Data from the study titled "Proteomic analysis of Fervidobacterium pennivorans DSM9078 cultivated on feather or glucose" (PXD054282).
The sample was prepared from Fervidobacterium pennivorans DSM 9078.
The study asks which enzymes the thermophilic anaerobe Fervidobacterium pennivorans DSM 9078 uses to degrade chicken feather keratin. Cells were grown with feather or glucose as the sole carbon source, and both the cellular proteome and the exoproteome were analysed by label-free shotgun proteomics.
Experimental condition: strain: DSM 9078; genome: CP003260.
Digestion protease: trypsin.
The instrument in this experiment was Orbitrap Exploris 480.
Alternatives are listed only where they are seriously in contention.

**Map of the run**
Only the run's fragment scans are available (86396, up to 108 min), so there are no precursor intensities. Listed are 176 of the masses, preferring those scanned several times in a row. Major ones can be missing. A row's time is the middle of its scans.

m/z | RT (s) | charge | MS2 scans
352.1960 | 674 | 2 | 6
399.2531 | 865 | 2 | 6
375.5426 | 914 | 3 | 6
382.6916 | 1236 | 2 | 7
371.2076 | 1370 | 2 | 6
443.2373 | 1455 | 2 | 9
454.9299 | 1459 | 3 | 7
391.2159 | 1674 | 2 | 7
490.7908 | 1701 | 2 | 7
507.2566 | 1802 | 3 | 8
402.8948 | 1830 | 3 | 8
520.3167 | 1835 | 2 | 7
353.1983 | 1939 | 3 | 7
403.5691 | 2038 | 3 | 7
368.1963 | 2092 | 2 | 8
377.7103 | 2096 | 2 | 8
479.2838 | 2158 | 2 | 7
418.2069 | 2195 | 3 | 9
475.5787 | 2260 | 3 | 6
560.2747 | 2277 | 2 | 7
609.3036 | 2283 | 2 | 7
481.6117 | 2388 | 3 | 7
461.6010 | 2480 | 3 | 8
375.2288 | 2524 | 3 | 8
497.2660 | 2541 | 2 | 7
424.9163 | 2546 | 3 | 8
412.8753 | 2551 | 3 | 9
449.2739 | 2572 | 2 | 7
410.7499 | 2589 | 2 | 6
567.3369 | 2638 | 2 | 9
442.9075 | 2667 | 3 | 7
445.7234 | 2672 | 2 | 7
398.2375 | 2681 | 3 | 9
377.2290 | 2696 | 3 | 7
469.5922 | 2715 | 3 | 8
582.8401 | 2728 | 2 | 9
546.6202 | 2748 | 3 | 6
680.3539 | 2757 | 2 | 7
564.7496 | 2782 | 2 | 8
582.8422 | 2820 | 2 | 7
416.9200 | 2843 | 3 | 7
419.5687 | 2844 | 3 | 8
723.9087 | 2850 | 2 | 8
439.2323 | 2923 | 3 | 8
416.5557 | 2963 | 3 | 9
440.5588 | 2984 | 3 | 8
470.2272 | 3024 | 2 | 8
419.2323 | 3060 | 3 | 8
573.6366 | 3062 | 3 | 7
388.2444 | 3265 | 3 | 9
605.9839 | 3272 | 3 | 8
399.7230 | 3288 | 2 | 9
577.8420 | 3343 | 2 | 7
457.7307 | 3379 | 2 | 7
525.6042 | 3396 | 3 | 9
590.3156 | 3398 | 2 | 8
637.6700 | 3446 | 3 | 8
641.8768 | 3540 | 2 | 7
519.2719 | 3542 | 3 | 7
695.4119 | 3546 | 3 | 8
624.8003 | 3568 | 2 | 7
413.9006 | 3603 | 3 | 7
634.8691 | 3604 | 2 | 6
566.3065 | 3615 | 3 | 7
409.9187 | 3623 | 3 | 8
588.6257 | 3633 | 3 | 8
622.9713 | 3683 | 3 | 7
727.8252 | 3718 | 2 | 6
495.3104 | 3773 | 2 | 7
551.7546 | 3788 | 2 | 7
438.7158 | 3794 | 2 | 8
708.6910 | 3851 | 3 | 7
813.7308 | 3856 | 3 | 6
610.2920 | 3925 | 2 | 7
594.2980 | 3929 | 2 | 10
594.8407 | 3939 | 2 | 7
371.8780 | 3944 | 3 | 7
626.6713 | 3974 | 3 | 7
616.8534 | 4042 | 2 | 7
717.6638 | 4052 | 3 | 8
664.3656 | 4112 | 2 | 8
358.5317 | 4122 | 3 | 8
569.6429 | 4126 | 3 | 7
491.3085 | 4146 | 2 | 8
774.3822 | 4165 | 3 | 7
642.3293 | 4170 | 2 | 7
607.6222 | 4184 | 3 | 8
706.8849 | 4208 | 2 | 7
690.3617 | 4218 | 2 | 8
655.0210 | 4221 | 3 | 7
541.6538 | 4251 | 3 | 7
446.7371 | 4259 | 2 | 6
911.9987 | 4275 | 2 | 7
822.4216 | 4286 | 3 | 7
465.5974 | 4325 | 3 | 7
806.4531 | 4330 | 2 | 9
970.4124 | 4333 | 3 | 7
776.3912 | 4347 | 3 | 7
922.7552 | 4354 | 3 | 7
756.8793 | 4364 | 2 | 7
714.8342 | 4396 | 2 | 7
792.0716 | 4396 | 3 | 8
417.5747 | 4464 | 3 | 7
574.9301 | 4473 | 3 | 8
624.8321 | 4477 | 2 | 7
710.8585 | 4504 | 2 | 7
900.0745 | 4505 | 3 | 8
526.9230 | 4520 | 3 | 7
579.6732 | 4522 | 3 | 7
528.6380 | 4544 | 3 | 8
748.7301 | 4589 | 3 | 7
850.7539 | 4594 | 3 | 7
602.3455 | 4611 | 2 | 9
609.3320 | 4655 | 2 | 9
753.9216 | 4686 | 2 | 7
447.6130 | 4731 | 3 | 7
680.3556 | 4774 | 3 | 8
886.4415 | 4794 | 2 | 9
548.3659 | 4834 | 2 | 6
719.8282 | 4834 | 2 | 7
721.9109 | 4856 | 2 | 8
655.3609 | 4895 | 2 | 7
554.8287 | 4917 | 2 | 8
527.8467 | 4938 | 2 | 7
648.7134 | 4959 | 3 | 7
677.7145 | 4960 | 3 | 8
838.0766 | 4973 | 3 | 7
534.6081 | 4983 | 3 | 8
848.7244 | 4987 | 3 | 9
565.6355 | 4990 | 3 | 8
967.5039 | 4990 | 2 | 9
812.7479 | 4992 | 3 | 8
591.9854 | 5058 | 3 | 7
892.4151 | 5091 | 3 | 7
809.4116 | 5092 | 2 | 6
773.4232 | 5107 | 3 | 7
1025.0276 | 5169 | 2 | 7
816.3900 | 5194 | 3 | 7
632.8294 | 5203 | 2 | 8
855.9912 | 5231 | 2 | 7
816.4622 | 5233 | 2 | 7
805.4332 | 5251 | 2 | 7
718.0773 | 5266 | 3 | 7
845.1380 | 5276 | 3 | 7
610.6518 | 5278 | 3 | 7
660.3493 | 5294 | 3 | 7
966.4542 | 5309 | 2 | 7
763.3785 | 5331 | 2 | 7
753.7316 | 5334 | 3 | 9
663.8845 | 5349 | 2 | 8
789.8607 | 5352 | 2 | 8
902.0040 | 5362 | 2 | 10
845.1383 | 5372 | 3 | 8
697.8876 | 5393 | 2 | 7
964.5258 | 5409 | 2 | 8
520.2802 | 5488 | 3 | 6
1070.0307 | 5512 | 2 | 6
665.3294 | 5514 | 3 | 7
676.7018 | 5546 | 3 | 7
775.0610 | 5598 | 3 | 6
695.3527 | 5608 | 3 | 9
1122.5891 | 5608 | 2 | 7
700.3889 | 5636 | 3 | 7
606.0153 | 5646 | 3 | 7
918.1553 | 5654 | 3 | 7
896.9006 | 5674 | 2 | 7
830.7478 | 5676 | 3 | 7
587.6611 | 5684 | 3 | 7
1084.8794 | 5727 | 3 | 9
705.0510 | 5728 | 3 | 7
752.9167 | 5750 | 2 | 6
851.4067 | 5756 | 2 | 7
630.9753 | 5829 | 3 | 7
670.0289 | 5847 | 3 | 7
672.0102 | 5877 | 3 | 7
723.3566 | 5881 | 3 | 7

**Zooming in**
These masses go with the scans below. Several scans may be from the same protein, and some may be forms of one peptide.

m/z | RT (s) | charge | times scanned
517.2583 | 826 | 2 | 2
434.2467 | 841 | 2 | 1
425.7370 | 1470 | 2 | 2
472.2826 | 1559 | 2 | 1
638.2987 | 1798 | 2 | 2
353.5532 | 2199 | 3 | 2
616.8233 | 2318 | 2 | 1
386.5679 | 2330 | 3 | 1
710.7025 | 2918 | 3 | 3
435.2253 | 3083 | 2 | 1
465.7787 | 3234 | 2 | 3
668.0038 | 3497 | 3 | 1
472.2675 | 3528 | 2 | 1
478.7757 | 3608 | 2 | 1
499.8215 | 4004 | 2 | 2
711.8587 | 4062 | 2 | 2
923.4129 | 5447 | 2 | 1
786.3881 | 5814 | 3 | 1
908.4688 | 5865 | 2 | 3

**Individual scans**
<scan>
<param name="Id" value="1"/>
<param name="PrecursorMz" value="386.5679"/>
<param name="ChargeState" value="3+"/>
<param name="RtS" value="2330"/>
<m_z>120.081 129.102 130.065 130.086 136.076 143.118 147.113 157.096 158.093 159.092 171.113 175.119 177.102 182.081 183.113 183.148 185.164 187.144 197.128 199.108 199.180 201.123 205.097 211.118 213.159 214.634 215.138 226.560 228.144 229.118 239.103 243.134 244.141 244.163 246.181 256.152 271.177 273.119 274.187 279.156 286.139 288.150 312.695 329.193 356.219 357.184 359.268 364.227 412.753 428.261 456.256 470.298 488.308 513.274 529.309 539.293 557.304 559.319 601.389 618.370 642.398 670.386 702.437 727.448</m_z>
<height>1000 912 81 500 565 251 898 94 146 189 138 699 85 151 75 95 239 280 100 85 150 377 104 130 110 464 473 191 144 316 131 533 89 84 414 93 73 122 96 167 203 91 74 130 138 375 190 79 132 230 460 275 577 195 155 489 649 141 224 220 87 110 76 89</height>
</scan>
Match: AREVTIELVK
P(correct): 0.99
Protein: PSP1-like protein (Ferpe_0210, H9UA18)
Assigned peaks:
y1-H2O 129.102
y1-NH3 130.086
y1 147.113
b2-NH3 211.118
b2 228.144
y2 246.181
b5++ 279.156
a3 329.193
int IEL 356.219
b3 357.184
y3 359.268
a4 428.261
b4 456.256
y4-H2O 470.298
y4 488.308
a5 529.309
b5-H2O 539.293
b5 557.304
y5 601.389
b6 670.386
y6 702.437

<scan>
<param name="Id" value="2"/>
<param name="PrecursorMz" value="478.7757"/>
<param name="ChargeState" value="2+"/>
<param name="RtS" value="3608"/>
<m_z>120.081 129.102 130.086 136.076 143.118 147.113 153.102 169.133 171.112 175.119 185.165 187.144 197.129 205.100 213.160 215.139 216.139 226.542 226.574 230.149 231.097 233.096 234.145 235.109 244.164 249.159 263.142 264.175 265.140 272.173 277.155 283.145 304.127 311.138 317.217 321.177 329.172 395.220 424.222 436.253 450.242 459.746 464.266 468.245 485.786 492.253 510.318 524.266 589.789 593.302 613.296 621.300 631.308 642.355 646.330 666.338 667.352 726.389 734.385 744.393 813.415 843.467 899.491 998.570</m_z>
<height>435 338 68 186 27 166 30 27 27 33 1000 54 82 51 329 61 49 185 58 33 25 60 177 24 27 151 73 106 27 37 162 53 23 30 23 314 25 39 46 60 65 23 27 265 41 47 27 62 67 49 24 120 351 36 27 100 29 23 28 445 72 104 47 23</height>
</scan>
Match: LVIYFSSK
P(correct): 0.99
Protein: PSP1-like protein (Ferpe_0210, H9UA18)
Assigned peaks:
immonium F 120.081
y1-H2O 129.102
y1-NH3 130.086
immonium Y 136.076
y1 147.113
a2 185.165
b2 213.160
y2 234.145
int FS 235.109
int IY-CO 249.159
int IY 277.155
int YF-CO 283.145
int YF 311.138
y3 321.177
int IYF 424.222
y4 468.245
y5-H2O 613.296
y5 631.308
y6-H2O 726.389
y6 744.393
y7 843.467

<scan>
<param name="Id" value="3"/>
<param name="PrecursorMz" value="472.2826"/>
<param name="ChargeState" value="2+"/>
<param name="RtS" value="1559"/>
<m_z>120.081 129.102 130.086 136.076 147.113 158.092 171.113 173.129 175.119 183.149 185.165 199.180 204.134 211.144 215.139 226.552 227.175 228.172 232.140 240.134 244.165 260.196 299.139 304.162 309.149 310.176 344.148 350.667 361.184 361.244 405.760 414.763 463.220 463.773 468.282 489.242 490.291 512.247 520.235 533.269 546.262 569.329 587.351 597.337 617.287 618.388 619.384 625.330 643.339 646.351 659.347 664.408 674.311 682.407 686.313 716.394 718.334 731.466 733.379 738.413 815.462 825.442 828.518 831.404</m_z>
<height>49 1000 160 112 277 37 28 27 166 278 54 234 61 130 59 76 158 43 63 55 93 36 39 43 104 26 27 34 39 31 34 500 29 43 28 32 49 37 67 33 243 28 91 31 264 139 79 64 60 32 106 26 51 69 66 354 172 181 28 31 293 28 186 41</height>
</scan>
Match: KVEDIALR
P(correct): 0.80
Other candidates: anything else (confidence 0.20)
Protein: D-alanine--D-alanine ligase (ddl, H9UEC0), if the peptide is right
Assigned peaks:
y1-NH3 158.092
y1 175.119
b2-NH3 211.144
b2 228.172
prec-NH3++ 463.773
y5 587.351
y6 716.394
y7 815.462
Likely also present: IPLKETLK, charge 2, m/z 471.30; its peaks: y1 147.113, y2 260.196, y3 361.244, y4 490.291, y6 731.466, y7 828.518

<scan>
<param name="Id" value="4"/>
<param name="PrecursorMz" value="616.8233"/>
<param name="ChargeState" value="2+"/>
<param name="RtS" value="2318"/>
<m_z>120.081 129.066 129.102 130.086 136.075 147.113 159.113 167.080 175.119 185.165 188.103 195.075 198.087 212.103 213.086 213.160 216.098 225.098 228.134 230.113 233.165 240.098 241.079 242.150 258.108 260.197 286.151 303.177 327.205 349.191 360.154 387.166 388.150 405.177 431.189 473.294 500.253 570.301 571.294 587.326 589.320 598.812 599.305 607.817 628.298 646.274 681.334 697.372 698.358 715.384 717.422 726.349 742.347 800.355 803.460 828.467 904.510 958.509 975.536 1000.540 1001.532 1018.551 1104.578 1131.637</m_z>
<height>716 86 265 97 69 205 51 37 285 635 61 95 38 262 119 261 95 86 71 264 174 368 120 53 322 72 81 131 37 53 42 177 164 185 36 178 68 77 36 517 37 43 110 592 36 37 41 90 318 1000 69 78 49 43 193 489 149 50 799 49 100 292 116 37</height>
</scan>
Match: QEFIQNGIQR
P(correct): 0.99
Protein: D-alanine--D-alanine ligase (ddl, H9UEC0)
Assigned peaks:
immonium F 120.081
y1 175.119
a2 230.113
b2-H2O 240.098
b2-NH3 241.079
int IQ 242.150
b2 258.108
y2-NH3 286.151
y2 303.177
b3-H2O 387.166
b3-NH3 388.150
b3 405.177
b4-H2O 500.253
y5-NH3 570.301
y5 587.326
prec-H2O++ 607.817
y6-NH3 698.358
y6 715.384
b6-H2O 742.347
b7-NH3 800.355
y7 828.467
y8-NH3 958.509
y8 975.536
y9 1104.578
Likely also present: VLNTSSQQILK, charge 2, m/z 615.86; its peaks: y1 147.113, b2 213.160, y2 260.197, b3 327.205, y7 803.460, y8 904.510, y9 1018.551, y10 1131.637

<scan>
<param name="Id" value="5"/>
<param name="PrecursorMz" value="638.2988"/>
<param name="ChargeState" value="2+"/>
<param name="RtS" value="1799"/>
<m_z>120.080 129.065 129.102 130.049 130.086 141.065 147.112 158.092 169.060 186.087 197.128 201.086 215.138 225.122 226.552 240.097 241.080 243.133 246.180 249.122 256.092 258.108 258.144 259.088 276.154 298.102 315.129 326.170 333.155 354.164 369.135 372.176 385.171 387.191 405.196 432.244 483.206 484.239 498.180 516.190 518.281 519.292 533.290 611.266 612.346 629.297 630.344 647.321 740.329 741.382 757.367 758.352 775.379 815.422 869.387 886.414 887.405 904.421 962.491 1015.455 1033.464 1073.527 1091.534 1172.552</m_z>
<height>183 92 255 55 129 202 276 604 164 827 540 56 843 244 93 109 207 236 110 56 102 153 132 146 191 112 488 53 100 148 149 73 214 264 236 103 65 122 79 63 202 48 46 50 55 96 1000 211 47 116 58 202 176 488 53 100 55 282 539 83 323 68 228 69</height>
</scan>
Match: ELEEQEIEEK
P(correct): 0.99
Protein: Uncharacterized protein (Ferpe_0404, H9UAK1)
Assigned peaks:
y1-H2O 129.102
y1-NH3 130.086
y1 147.112
a2 215.138
b2-H2O 225.122
b2 243.133
y2-H2O 258.144
y2 276.154
b3-H2O 354.164
b3 372.176
y3 405.196
b4-H2O 483.206
int EEQE 516.190
y4 518.281
b5-H2O 611.266
prec-H2O++ 629.297
y5 647.321
y6-H2O 757.367
y6-NH3 758.352
y6 775.379
y7-H2O 886.414
y7 904.421
y8-H2O 1015.455
y8 1033.464

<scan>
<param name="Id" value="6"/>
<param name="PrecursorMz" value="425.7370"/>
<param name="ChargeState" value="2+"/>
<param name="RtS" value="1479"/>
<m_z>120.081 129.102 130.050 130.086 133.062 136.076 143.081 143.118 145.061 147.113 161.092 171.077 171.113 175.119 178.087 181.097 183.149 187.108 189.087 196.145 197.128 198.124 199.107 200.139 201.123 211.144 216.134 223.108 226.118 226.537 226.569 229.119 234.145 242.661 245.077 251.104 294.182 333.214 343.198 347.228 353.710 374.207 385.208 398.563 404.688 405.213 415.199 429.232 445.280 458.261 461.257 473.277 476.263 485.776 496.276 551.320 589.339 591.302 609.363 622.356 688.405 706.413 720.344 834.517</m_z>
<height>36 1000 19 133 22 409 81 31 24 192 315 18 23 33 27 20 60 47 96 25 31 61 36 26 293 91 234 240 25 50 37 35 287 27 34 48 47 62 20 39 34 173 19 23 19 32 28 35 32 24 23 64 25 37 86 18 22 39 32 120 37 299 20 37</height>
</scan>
Match: DIAKEFK
P(correct): 0.30
Other candidates: anything else (confidence 0.70)
Protein: PSP1-like protein (Ferpe_0210, H9UA18), if the peptide is right
Assigned peaks:
immonium F 120.081
y1-H2O 129.102
y1-NH3 130.086
y1 147.113
a2 201.123
b2 229.119
y2 294.182
y3-H2O 405.213
y4 551.320
y5 622.356
Likely also present: TSYSKPLYVSK, charge 3, m/z 424.90; its peaks: b2 189.087, y2 234.145, y3 333.214, y4 496.276, y5 609.363, y6 706.413

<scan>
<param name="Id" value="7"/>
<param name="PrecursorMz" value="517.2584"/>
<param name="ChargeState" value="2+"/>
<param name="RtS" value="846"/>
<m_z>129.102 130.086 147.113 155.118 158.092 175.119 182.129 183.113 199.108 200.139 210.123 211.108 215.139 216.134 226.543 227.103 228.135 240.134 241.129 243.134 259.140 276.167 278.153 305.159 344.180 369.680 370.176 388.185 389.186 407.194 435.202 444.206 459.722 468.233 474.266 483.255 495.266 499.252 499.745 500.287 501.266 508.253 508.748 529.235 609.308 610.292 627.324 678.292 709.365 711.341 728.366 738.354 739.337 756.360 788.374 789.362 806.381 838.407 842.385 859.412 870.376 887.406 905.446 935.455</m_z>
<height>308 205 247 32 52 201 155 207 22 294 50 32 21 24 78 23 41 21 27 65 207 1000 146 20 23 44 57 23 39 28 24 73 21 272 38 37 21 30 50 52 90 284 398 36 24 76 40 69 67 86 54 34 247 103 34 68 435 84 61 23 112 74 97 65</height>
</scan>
Match: QVGARDEMK
P(correct): 0.99
Protein: PSP1-like protein (Ferpe_0210, H9UA18)
Assigned peaks:
y1-H2O 129.102
y1-NH3 130.086
y1 147.113
a2 200.139
b2-H2O 210.123
b2-NH3 211.108
b2 228.135
y2 278.153
b6-H2O++ 305.159
b7-H2O++ 369.680
b7-NH3++ 370.176
y3-H2O 389.186
y3 407.194
b8-H2O++ 435.202
b8++ 444.206
b5-NH3 495.266
prec-H2O++ 508.253
prec-NH3++ 508.748
b6-H2O 609.308
b6-NH3 610.292
b6 627.324
a7 728.366
b7-H2O 738.354
b7-NH3 739.337
b7 756.360
y7-H2O 788.374
y7-NH3 789.362
y7 806.381
a8 859.412
b8-NH3 870.376
b8 887.406
y8 905.446

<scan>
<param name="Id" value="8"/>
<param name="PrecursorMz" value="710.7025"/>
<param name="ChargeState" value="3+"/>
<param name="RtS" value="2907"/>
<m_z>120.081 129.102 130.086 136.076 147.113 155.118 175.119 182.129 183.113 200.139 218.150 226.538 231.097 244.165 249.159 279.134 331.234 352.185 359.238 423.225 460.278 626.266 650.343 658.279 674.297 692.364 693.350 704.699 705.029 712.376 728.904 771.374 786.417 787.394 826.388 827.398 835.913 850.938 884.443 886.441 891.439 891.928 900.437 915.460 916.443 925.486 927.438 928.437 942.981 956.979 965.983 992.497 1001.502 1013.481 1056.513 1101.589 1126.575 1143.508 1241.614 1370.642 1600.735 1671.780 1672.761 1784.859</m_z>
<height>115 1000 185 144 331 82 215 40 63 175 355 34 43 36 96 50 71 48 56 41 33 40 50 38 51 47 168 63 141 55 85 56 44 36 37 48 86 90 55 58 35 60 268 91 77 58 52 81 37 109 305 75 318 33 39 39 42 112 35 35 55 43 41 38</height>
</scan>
Match: KATEEDLEIIRENEEIAK
P(correct): 0.99
Protein: PSP1-like protein (Ferpe_0210, H9UA18)
Assigned peaks:
y1-H2O 129.102
y1-NH3 130.086
y1 147.113
b2-H2O 182.129
b2-NH3 183.113
b2 200.139
y2 218.150
int TE 231.097
y3 331.234
y6++ 352.185
y4 460.278
b6 674.297
prec-H2O+++ 704.699
prec-NH3+++ 705.029
y12++ 728.904
y13++ 786.417
b14-NH3++ 827.398
b14++ 835.913
y14++ 850.938
b15-H2O++ 891.439
b15-NH3++ 891.928
b15++ 900.437
y15++ 915.460
b16++ 956.979
y16++ 965.983
b17++ 992.497
y17++ 1001.502
y9 1101.589

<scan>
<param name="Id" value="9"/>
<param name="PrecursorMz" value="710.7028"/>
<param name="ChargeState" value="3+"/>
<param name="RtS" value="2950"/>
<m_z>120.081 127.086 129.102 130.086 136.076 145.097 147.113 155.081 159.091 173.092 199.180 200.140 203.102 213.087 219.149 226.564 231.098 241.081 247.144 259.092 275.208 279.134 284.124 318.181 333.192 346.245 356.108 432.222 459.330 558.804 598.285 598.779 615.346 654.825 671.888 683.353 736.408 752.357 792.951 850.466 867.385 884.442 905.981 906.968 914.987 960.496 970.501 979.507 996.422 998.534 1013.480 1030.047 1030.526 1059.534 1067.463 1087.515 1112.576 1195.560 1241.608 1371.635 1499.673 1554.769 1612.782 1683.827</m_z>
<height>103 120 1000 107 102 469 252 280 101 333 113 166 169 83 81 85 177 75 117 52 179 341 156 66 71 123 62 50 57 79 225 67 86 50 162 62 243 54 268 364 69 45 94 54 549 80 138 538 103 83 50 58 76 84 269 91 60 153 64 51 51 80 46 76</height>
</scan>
Match: ATEEDLEIIRENEEIAKK
P(correct): 0.99
Protein: PSP1-like protein (Ferpe_0210, H9UA18)
Assigned peaks:
y1-H2O 129.102
y1-NH3 130.086
a2 145.097
y1 147.113
b2-H2O 155.081
b2 173.092
int AK 200.140
int TE-CO 203.102
int TE-H2O 213.087
int TE 231.098
int EE-H2O 241.081
int EE 259.092
y2 275.208
b3-H2O 284.124
y3 346.245
y4 459.330
y9++ 558.804
y10++ 615.346
y11++ 671.888
y12++ 736.408
y13++ 792.951
y14++ 850.466
y15-H2O++ 905.981
y15++ 914.987
y8 960.496
y16-H2O++ 970.501
y16++ 979.507

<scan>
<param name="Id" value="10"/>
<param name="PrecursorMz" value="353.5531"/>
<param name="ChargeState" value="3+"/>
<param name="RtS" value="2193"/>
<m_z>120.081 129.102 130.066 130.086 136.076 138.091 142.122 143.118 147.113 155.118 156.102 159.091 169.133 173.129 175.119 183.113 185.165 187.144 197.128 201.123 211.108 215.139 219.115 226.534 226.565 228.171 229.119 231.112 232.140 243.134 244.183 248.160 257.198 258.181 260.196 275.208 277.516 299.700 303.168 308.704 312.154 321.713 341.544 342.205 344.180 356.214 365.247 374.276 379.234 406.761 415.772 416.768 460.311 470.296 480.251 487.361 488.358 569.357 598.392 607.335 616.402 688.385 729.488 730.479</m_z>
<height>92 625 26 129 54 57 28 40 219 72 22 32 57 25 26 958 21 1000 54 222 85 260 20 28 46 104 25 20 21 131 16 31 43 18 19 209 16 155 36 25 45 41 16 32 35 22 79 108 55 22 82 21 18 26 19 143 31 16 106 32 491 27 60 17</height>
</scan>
Match: EVTIELVKK
P(correct): 0.99
Protein: PSP1-like protein (Ferpe_0210, H9UA18)
Assigned peaks:
y1-H2O 129.102
y1-NH3 130.086
y1 147.113
a2 201.123
b2-H2O 211.108
b2 229.119
y4++ 244.183
y2-H2O 257.198
y2-NH3 258.181
y2 275.208
y7+++ 277.516
y5-H2O++ 299.700
y5++ 308.704
b3-H2O 312.154
int ELV 342.205
int TIE 344.180
y6++ 365.247
y3 374.276
y7-H2O++ 406.761
y7++ 415.772
int ELVK 470.296
y4 487.361
y5-H2O 598.392
y5 616.402
y6 729.488

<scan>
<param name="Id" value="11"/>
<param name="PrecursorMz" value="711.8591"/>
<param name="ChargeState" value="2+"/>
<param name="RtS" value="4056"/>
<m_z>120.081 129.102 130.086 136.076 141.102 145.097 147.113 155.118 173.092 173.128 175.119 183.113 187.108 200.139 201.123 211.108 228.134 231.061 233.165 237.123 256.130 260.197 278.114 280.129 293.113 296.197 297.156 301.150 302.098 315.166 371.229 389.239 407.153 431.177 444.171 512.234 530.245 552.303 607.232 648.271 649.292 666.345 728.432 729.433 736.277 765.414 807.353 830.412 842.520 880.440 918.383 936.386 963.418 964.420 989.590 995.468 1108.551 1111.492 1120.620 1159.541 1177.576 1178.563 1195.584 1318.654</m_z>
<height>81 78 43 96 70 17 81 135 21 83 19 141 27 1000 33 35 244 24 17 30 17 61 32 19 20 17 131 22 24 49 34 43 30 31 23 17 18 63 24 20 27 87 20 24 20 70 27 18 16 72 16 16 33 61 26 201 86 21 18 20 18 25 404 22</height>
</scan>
Match: NISIDDVNYELK
P(correct): 0.99
Protein: PSP1-like protein (Ferpe_0210, H9UA18)
Assigned peaks:
y1-H2O 129.102
y1-NH3 130.086
immonium Y 136.076
y1 147.113
int IS-CO 173.128
int IS-H2O 183.113
a2 200.139
int IS 201.123
b2-NH3 211.108
b2 228.134
int DD 231.061
y2 260.197
int NY 278.114
int YE 293.113
b3-H2O 297.156
b3 315.166
y3-H2O 371.229
y3 389.239
int NYE 407.153
int SIDD 431.177
int DDVN 444.171
y4 552.303
y5 666.345
y6 765.414
y7 880.440
y8 995.468
y9 1108.551
y10-H2O 1177.576
y10-NH3 1178.563
y10 1195.584

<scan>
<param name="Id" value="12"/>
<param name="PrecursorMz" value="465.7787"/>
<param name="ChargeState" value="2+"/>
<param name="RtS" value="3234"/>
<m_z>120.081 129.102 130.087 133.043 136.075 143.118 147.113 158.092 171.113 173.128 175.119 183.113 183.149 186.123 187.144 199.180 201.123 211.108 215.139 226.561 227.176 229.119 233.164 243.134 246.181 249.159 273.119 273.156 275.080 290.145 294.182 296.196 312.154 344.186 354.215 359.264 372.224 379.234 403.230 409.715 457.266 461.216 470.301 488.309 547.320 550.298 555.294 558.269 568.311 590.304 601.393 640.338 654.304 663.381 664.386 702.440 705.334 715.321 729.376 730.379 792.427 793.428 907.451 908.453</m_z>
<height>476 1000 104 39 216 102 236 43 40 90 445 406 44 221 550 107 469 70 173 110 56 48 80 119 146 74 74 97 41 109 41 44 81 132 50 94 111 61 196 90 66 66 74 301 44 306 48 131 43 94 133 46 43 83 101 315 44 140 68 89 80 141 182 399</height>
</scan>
Compared with scan 10, the neutral mass is about 128.09 Da lighter. Recurring here: that scan's b2 and y1. Shifted by that mass: that scan's y3 to 246.181 (y2 here), y4 to 359.264 (y3 here), y5 to 488.309 (y4 here), y6 to 601.393 (y5 here).
Match: EVTIELVK
P(correct): 0.95
Protein: PSP1-like protein (Ferpe_0210, H9UA18)
Assigned peaks:
y1-H2O 129.102
y1-NH3 130.087
y1 147.113
a2 201.123
b2-H2O 211.108
b2 229.119
y2 246.181
b3-H2O 312.154
y3 359.264
prec-NH3++ 457.266
y4-H2O 470.301
y4 488.309
y5 601.393
y6 702.440
Likely also present: ISGKVDEIFIDR, charge 3, m/z 464.59; its peaks: y1 175.119, y2 290.145, y3 403.230, y4 550.298, y5 663.381, b7 729.376, y6 792.427, y7 907.451

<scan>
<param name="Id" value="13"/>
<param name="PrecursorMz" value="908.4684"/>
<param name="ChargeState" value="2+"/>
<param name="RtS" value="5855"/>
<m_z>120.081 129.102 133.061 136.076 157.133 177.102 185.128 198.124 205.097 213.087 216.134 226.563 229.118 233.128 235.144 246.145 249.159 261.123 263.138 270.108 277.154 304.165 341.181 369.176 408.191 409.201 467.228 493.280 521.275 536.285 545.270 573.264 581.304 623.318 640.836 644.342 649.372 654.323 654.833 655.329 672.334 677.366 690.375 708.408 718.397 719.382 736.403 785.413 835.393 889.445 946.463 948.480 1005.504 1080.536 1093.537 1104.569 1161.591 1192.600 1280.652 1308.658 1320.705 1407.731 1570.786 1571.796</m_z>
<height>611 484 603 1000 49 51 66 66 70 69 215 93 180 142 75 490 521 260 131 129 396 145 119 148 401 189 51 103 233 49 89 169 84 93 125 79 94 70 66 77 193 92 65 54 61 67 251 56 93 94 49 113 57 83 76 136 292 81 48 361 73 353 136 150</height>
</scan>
Match: unassigned

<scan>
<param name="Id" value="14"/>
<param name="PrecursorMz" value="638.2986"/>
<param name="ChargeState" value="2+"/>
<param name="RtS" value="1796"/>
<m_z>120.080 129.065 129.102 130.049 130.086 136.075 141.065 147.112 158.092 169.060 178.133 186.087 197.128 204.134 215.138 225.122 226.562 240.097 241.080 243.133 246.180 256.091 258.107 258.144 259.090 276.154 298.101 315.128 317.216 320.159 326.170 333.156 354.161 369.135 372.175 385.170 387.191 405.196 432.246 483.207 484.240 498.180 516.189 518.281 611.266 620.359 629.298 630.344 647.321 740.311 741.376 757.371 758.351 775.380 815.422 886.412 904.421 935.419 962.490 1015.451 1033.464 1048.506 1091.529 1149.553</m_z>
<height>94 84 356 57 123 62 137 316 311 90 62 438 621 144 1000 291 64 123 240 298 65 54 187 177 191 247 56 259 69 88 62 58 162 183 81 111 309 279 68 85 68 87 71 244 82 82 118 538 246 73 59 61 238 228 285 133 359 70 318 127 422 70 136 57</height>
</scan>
Same precursor as scan 5 and at about the same time. Recurring here: scan 5's y1, y2, y3, y4, y5, y6, y7 and y8.
Match: ELEEQEIEEK
P(correct): 0.99
Protein: Uncharacterized protein (Ferpe_0404, H9UAK1)
Assigned peaks:
y1-H2O 129.102
y1-NH3 130.086
y1 147.112
a2 215.138
b2-H2O 225.122
int EQ-H2O 240.097
int EE-H2O 241.080
b2 243.133
int EQ 258.107
y2-H2O 258.144
int EE 259.090
y2 276.154
b3-H2O 354.161
b3 372.175
y3 405.196
b4-H2O 483.207
int EEQE 516.189
y4 518.281
b5-H2O 611.266
prec-H2O++ 629.298
y5 647.321
b6-H2O 740.311
y6-H2O 757.371
y6-NH3 758.351
y6 775.380
y7-H2O 886.412
y7 904.421
y8-H2O 1015.451
y8 1033.464

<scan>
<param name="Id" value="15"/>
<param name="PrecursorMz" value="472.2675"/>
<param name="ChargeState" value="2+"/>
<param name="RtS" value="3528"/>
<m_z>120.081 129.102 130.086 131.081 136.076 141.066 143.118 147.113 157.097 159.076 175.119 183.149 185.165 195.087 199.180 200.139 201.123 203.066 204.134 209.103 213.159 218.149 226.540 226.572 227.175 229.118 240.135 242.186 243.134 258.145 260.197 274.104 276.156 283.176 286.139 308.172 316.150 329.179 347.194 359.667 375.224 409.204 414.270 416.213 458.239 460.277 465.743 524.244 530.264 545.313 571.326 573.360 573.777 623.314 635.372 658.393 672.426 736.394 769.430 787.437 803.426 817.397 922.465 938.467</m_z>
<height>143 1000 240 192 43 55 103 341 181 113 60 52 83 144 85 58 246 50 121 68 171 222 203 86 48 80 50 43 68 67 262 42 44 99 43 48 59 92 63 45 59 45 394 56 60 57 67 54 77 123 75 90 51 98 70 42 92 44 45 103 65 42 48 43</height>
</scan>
Match: GVELMPLGK
P(correct): 0.99
Protein: PSP1-like protein (Ferpe_0210, H9UA18)
Assigned peaks:
a2 129.102
y1-NH3 130.086
y1 147.113
b2 157.097
y2 204.134
a3 258.145
b3 286.139
y4 414.270
b5 530.264
y5 545.313
y6 658.393
y7-H2O 769.430
y7 787.437

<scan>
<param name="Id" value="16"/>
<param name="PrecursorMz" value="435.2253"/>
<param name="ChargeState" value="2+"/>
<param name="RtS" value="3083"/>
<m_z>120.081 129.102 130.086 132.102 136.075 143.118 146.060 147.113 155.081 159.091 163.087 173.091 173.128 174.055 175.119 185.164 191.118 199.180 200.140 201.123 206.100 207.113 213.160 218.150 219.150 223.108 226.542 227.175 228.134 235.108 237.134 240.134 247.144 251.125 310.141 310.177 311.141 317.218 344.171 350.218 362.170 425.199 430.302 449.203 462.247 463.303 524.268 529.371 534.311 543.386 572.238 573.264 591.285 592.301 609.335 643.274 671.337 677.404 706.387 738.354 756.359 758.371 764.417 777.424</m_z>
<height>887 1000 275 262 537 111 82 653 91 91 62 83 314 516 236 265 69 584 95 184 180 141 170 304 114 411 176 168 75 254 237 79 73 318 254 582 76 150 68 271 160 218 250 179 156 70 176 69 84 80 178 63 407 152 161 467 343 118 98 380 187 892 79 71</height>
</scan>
Match: not identified
Several fragments fit a peptide of similar m/z: VHLIENAVLVAK, charge 3, m/z 435.93; its peaks: y1 147.113, y2 218.150, b2 237.134, y3 317.218, b3 350.218, y4 430.302, b4 463.303, y5 529.371, b6 706.387, b7 777.424

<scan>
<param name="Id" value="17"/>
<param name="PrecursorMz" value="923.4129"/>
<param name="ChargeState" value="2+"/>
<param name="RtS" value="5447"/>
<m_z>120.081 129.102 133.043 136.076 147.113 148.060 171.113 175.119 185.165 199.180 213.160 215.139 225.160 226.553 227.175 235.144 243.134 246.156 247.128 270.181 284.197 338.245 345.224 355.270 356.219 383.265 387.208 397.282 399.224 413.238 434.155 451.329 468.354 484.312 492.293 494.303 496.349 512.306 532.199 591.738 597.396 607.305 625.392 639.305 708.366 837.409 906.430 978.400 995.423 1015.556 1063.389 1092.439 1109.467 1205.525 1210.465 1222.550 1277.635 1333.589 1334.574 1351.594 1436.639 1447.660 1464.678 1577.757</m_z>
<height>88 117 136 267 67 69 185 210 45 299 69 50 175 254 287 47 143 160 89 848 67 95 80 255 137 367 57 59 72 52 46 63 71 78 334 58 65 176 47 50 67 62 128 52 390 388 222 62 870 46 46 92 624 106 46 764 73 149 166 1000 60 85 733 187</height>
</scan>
Match: LLC(+57.02)C(+57.02)LTFEHDFYVE
P(correct): 0.45
Other candidates: anything else (confidence 0.55)
Protein: PSP1-like protein (Ferpe_0210, H9UA18), if the peptide is right
Assigned peaks:
immonium F 120.081
immonium C(cam) 133.043
immonium Y 136.076
y1 148.060
a2 199.180
b2 227.175
y2 247.128
b3 387.208
b11 1436.639

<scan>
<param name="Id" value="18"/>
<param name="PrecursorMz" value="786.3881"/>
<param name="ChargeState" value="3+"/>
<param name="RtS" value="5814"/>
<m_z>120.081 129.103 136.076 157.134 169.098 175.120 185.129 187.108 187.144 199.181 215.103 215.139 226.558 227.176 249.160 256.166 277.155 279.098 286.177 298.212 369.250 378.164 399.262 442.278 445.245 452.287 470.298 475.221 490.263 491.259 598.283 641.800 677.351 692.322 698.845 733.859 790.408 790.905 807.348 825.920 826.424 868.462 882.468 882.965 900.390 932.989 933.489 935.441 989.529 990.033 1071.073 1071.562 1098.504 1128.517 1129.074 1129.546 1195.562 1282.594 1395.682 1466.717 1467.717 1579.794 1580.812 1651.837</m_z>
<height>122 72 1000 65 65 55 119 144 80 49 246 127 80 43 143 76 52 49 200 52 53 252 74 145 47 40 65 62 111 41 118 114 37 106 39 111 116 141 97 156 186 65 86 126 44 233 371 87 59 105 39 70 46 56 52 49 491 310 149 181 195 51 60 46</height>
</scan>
Match: NFGHTVDEIDFTLSFMDKLK
P(correct): 0.60
Other candidates: anything else (confidence 0.40)
Protein: D-alanine--D-alanine ligase (ddl, H9UEC0), if the peptide is right
Assigned peaks:
immonium F 120.081
y1-H2O 129.103
y7 868.462
b8 900.390
b10 1128.517
Likely also present: VDYITLAIALSPYKDSDEVSR, charge 3, m/z 785.74; its peaks: y1 175.120, b2 215.103, b3 378.164, y4 490.263, y6 692.322, y7 807.348, y8 935.441, y9 1098.504, y10 1195.562, y11 1282.594, y12 1395.682, y13 1466.717, y14 1579.794

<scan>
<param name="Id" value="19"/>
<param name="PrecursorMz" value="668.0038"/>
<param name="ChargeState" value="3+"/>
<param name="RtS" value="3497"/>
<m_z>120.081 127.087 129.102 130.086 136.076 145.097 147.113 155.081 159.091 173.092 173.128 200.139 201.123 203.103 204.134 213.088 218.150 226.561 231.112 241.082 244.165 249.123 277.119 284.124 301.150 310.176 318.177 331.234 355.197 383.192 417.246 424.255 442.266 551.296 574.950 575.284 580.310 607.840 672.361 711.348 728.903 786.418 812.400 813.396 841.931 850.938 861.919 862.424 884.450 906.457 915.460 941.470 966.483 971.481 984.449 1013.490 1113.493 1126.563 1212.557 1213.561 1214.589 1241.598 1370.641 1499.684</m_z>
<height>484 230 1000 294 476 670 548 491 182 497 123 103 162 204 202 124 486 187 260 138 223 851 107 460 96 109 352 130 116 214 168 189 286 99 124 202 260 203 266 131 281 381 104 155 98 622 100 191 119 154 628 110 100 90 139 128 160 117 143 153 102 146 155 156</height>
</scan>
Against scan 8, the neutral mass is about 128.10 Da lighter. The peaks in common include scan 8's y1, y2, y3, y12++, y13++, y14++ and y15++.
Match: ATEEDLEIIRENEEIAK
P(correct): 0.99
Protein: PSP1-like protein (Ferpe_0210, H9UA18)
Assigned peaks:
y1-H2O 129.102
y1-NH3 130.086
a2 145.097
y1 147.113
b2-H2O 155.081
b2 173.092
y2-H2O 200.139
y2-NH3 201.123
y2 218.150
b3-H2O 284.124
y3 331.234
y4-H2O 442.266
y9++ 551.296
y10++ 607.840
y11++ 672.361
y12++ 728.903
y13++ 786.418
y14-H2O++ 841.931
y14++ 850.938
y15-H2O++ 906.457
y15++ 915.460
y8-NH3 971.481
Likely also present: EFPGEVKVEGDTMYVNGK, charge 3, m/z 666.99; its peaks: y2 204.134, b2 277.119, y3 318.177, y4 417.246, y5 580.310, y6 711.348, y7 812.400, y9 984.449, y10 1113.493, y11 1212.557

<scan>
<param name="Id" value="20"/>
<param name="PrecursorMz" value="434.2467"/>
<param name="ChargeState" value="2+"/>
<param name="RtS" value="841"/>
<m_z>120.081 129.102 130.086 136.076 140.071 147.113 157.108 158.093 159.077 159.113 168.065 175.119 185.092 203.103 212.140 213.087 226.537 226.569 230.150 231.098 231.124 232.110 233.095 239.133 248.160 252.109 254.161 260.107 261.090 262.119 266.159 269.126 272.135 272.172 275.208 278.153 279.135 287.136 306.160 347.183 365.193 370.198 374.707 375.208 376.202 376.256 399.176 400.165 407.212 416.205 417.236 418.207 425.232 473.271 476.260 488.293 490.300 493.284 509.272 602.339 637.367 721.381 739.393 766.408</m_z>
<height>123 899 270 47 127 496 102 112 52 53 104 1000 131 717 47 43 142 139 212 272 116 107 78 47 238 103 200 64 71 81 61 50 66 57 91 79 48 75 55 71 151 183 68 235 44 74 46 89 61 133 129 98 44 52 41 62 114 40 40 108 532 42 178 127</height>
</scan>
Match: KHNLPMK
P(correct): 0.99
Protein: PSP1-like protein (Ferpe_0210, H9UA18)
Assigned peaks:
y1-H2O 129.102
y1-NH3 130.086
y1 147.113
b2 266.159
y2 278.153
y6++ 370.198
y3 375.208
b4-NH3 476.260
y4 488.293
b4 493.284
y5 602.339
b6 721.381
y6 739.393

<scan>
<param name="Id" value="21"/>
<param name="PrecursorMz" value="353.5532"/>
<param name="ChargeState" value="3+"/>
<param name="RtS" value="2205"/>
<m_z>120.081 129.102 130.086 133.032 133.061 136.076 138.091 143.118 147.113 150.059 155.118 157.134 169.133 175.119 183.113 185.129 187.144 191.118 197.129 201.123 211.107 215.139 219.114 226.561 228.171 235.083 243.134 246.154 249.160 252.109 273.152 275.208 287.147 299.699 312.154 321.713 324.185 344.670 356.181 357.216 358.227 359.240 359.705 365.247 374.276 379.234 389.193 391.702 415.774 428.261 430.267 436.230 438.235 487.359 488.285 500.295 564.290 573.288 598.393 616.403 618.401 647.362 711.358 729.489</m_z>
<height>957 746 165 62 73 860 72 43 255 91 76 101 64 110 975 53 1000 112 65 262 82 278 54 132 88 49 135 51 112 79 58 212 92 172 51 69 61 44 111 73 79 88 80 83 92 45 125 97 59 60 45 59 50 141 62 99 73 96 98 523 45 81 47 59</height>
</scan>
Same precursor as scan 10 and at about the same time. The peaks in common include that scan's y1, y2, y3, y4, y5, y6, y6++ and y7++.
Match: EVTIELVKK
P(correct): 0.99
Protein: PSP1-like protein (Ferpe_0210, H9UA18)
Assigned peaks:
y1-H2O 129.102
y1-NH3 130.086
y1 147.113
a2 201.123
b2-H2O 211.107
y2 275.208
y5-H2O++ 299.699
b3-H2O 312.154
y6++ 365.247
y3 374.276
y7++ 415.774
y4 487.359
y5-H2O 598.393
y5 616.403
y6 729.489

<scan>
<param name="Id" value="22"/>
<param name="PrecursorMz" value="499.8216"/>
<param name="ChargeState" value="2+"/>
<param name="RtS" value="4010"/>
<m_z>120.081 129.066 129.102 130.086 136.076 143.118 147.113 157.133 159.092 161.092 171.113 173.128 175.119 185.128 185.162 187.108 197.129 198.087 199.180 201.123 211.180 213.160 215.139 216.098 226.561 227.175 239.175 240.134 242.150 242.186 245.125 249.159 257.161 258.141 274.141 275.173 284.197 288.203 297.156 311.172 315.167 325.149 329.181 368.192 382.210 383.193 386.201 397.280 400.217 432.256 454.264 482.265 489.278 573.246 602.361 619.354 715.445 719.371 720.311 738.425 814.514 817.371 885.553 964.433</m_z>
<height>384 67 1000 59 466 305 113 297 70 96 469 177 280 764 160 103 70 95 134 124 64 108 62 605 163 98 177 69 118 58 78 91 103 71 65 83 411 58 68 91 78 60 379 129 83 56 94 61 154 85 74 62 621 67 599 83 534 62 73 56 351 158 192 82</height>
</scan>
Match: IAVLLGGISR
P(correct): 0.99
Protein: D-alanine--D-alanine ligase (ddl, H9UEC0)
Assigned peaks:
a2 157.133
y1 175.119
b2 185.128
y2-NH3 245.125
b3 284.197
int GGIS 315.167
b4 397.280
y4 432.256
y5 489.278
y6 602.361
y7 715.445
y8 814.514
y9 885.553

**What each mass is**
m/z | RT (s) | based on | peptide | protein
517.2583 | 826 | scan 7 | QVGARDEMK | PSP1-like protein (H9UA18)
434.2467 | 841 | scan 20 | KHNLPMK | PSP1-like protein (H9UA18)
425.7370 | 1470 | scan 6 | DIAKEFK (only a guess) | PSP1-like protein (H9UA18), if the peptide is right
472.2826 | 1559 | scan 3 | KVEDIALR (uncertain) | ddl, if the peptide is right
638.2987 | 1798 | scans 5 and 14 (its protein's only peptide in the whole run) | ELEEQEIEEK | Uncharacterized protein (H9UAK1) (rests on one peptide)
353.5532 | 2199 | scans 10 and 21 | EVTIELVKK | PSP1-like protein (H9UA18)
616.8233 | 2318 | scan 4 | QEFIQNGIQR | ddl
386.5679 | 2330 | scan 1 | AREVTIELVK | PSP1-like protein (H9UA18)
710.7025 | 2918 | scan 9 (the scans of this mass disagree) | ATEEDLEIIRENEEIAKK | PSP1-like protein (H9UA18)
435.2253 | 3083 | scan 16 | unassigned | -
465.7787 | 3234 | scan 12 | EVTIELVK | PSP1-like protein (H9UA18)
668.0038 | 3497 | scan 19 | ATEEDLEIIRENEEIAK | PSP1-like protein (H9UA18)
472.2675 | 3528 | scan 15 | GVELMPLGK | PSP1-like protein (H9UA18)
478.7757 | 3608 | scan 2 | LVIYFSSK | PSP1-like protein (H9UA18)
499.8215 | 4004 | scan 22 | IAVLLGGISR | ddl
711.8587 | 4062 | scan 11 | NISIDDVNYELK | PSP1-like protein (H9UA18)
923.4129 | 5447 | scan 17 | LLC(+57.02)C(+57.02)LTFEHDFYVE (only a guess) | PSP1-like protein (H9UA18), if the peptide is right
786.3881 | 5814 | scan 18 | NFGHTVDEIDFTLSFMDKLK (uncertain) | ddl, if the peptide is right
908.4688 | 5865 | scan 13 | unassigned | -

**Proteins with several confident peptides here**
- Scans 1, 2, 7, 8, 9, 10, 11, 12, 15, 19, 20 and 21: 11 peptides of PSP1-like protein (Ferpe_0210, H9UA18). These scans cover residues 9-17, 53-64, 69-104, 117-124 and 148-156 of its 298 residues. Scans 6 and 17 may belong here too.
- Scans 4 and 22: 2 peptides of D-alanine--D-alanine ligase (ddl, H9UEC0). These scans cover residues 3-12 and 118-127 of its 311 residues. Scans 3 and 18 may belong here too.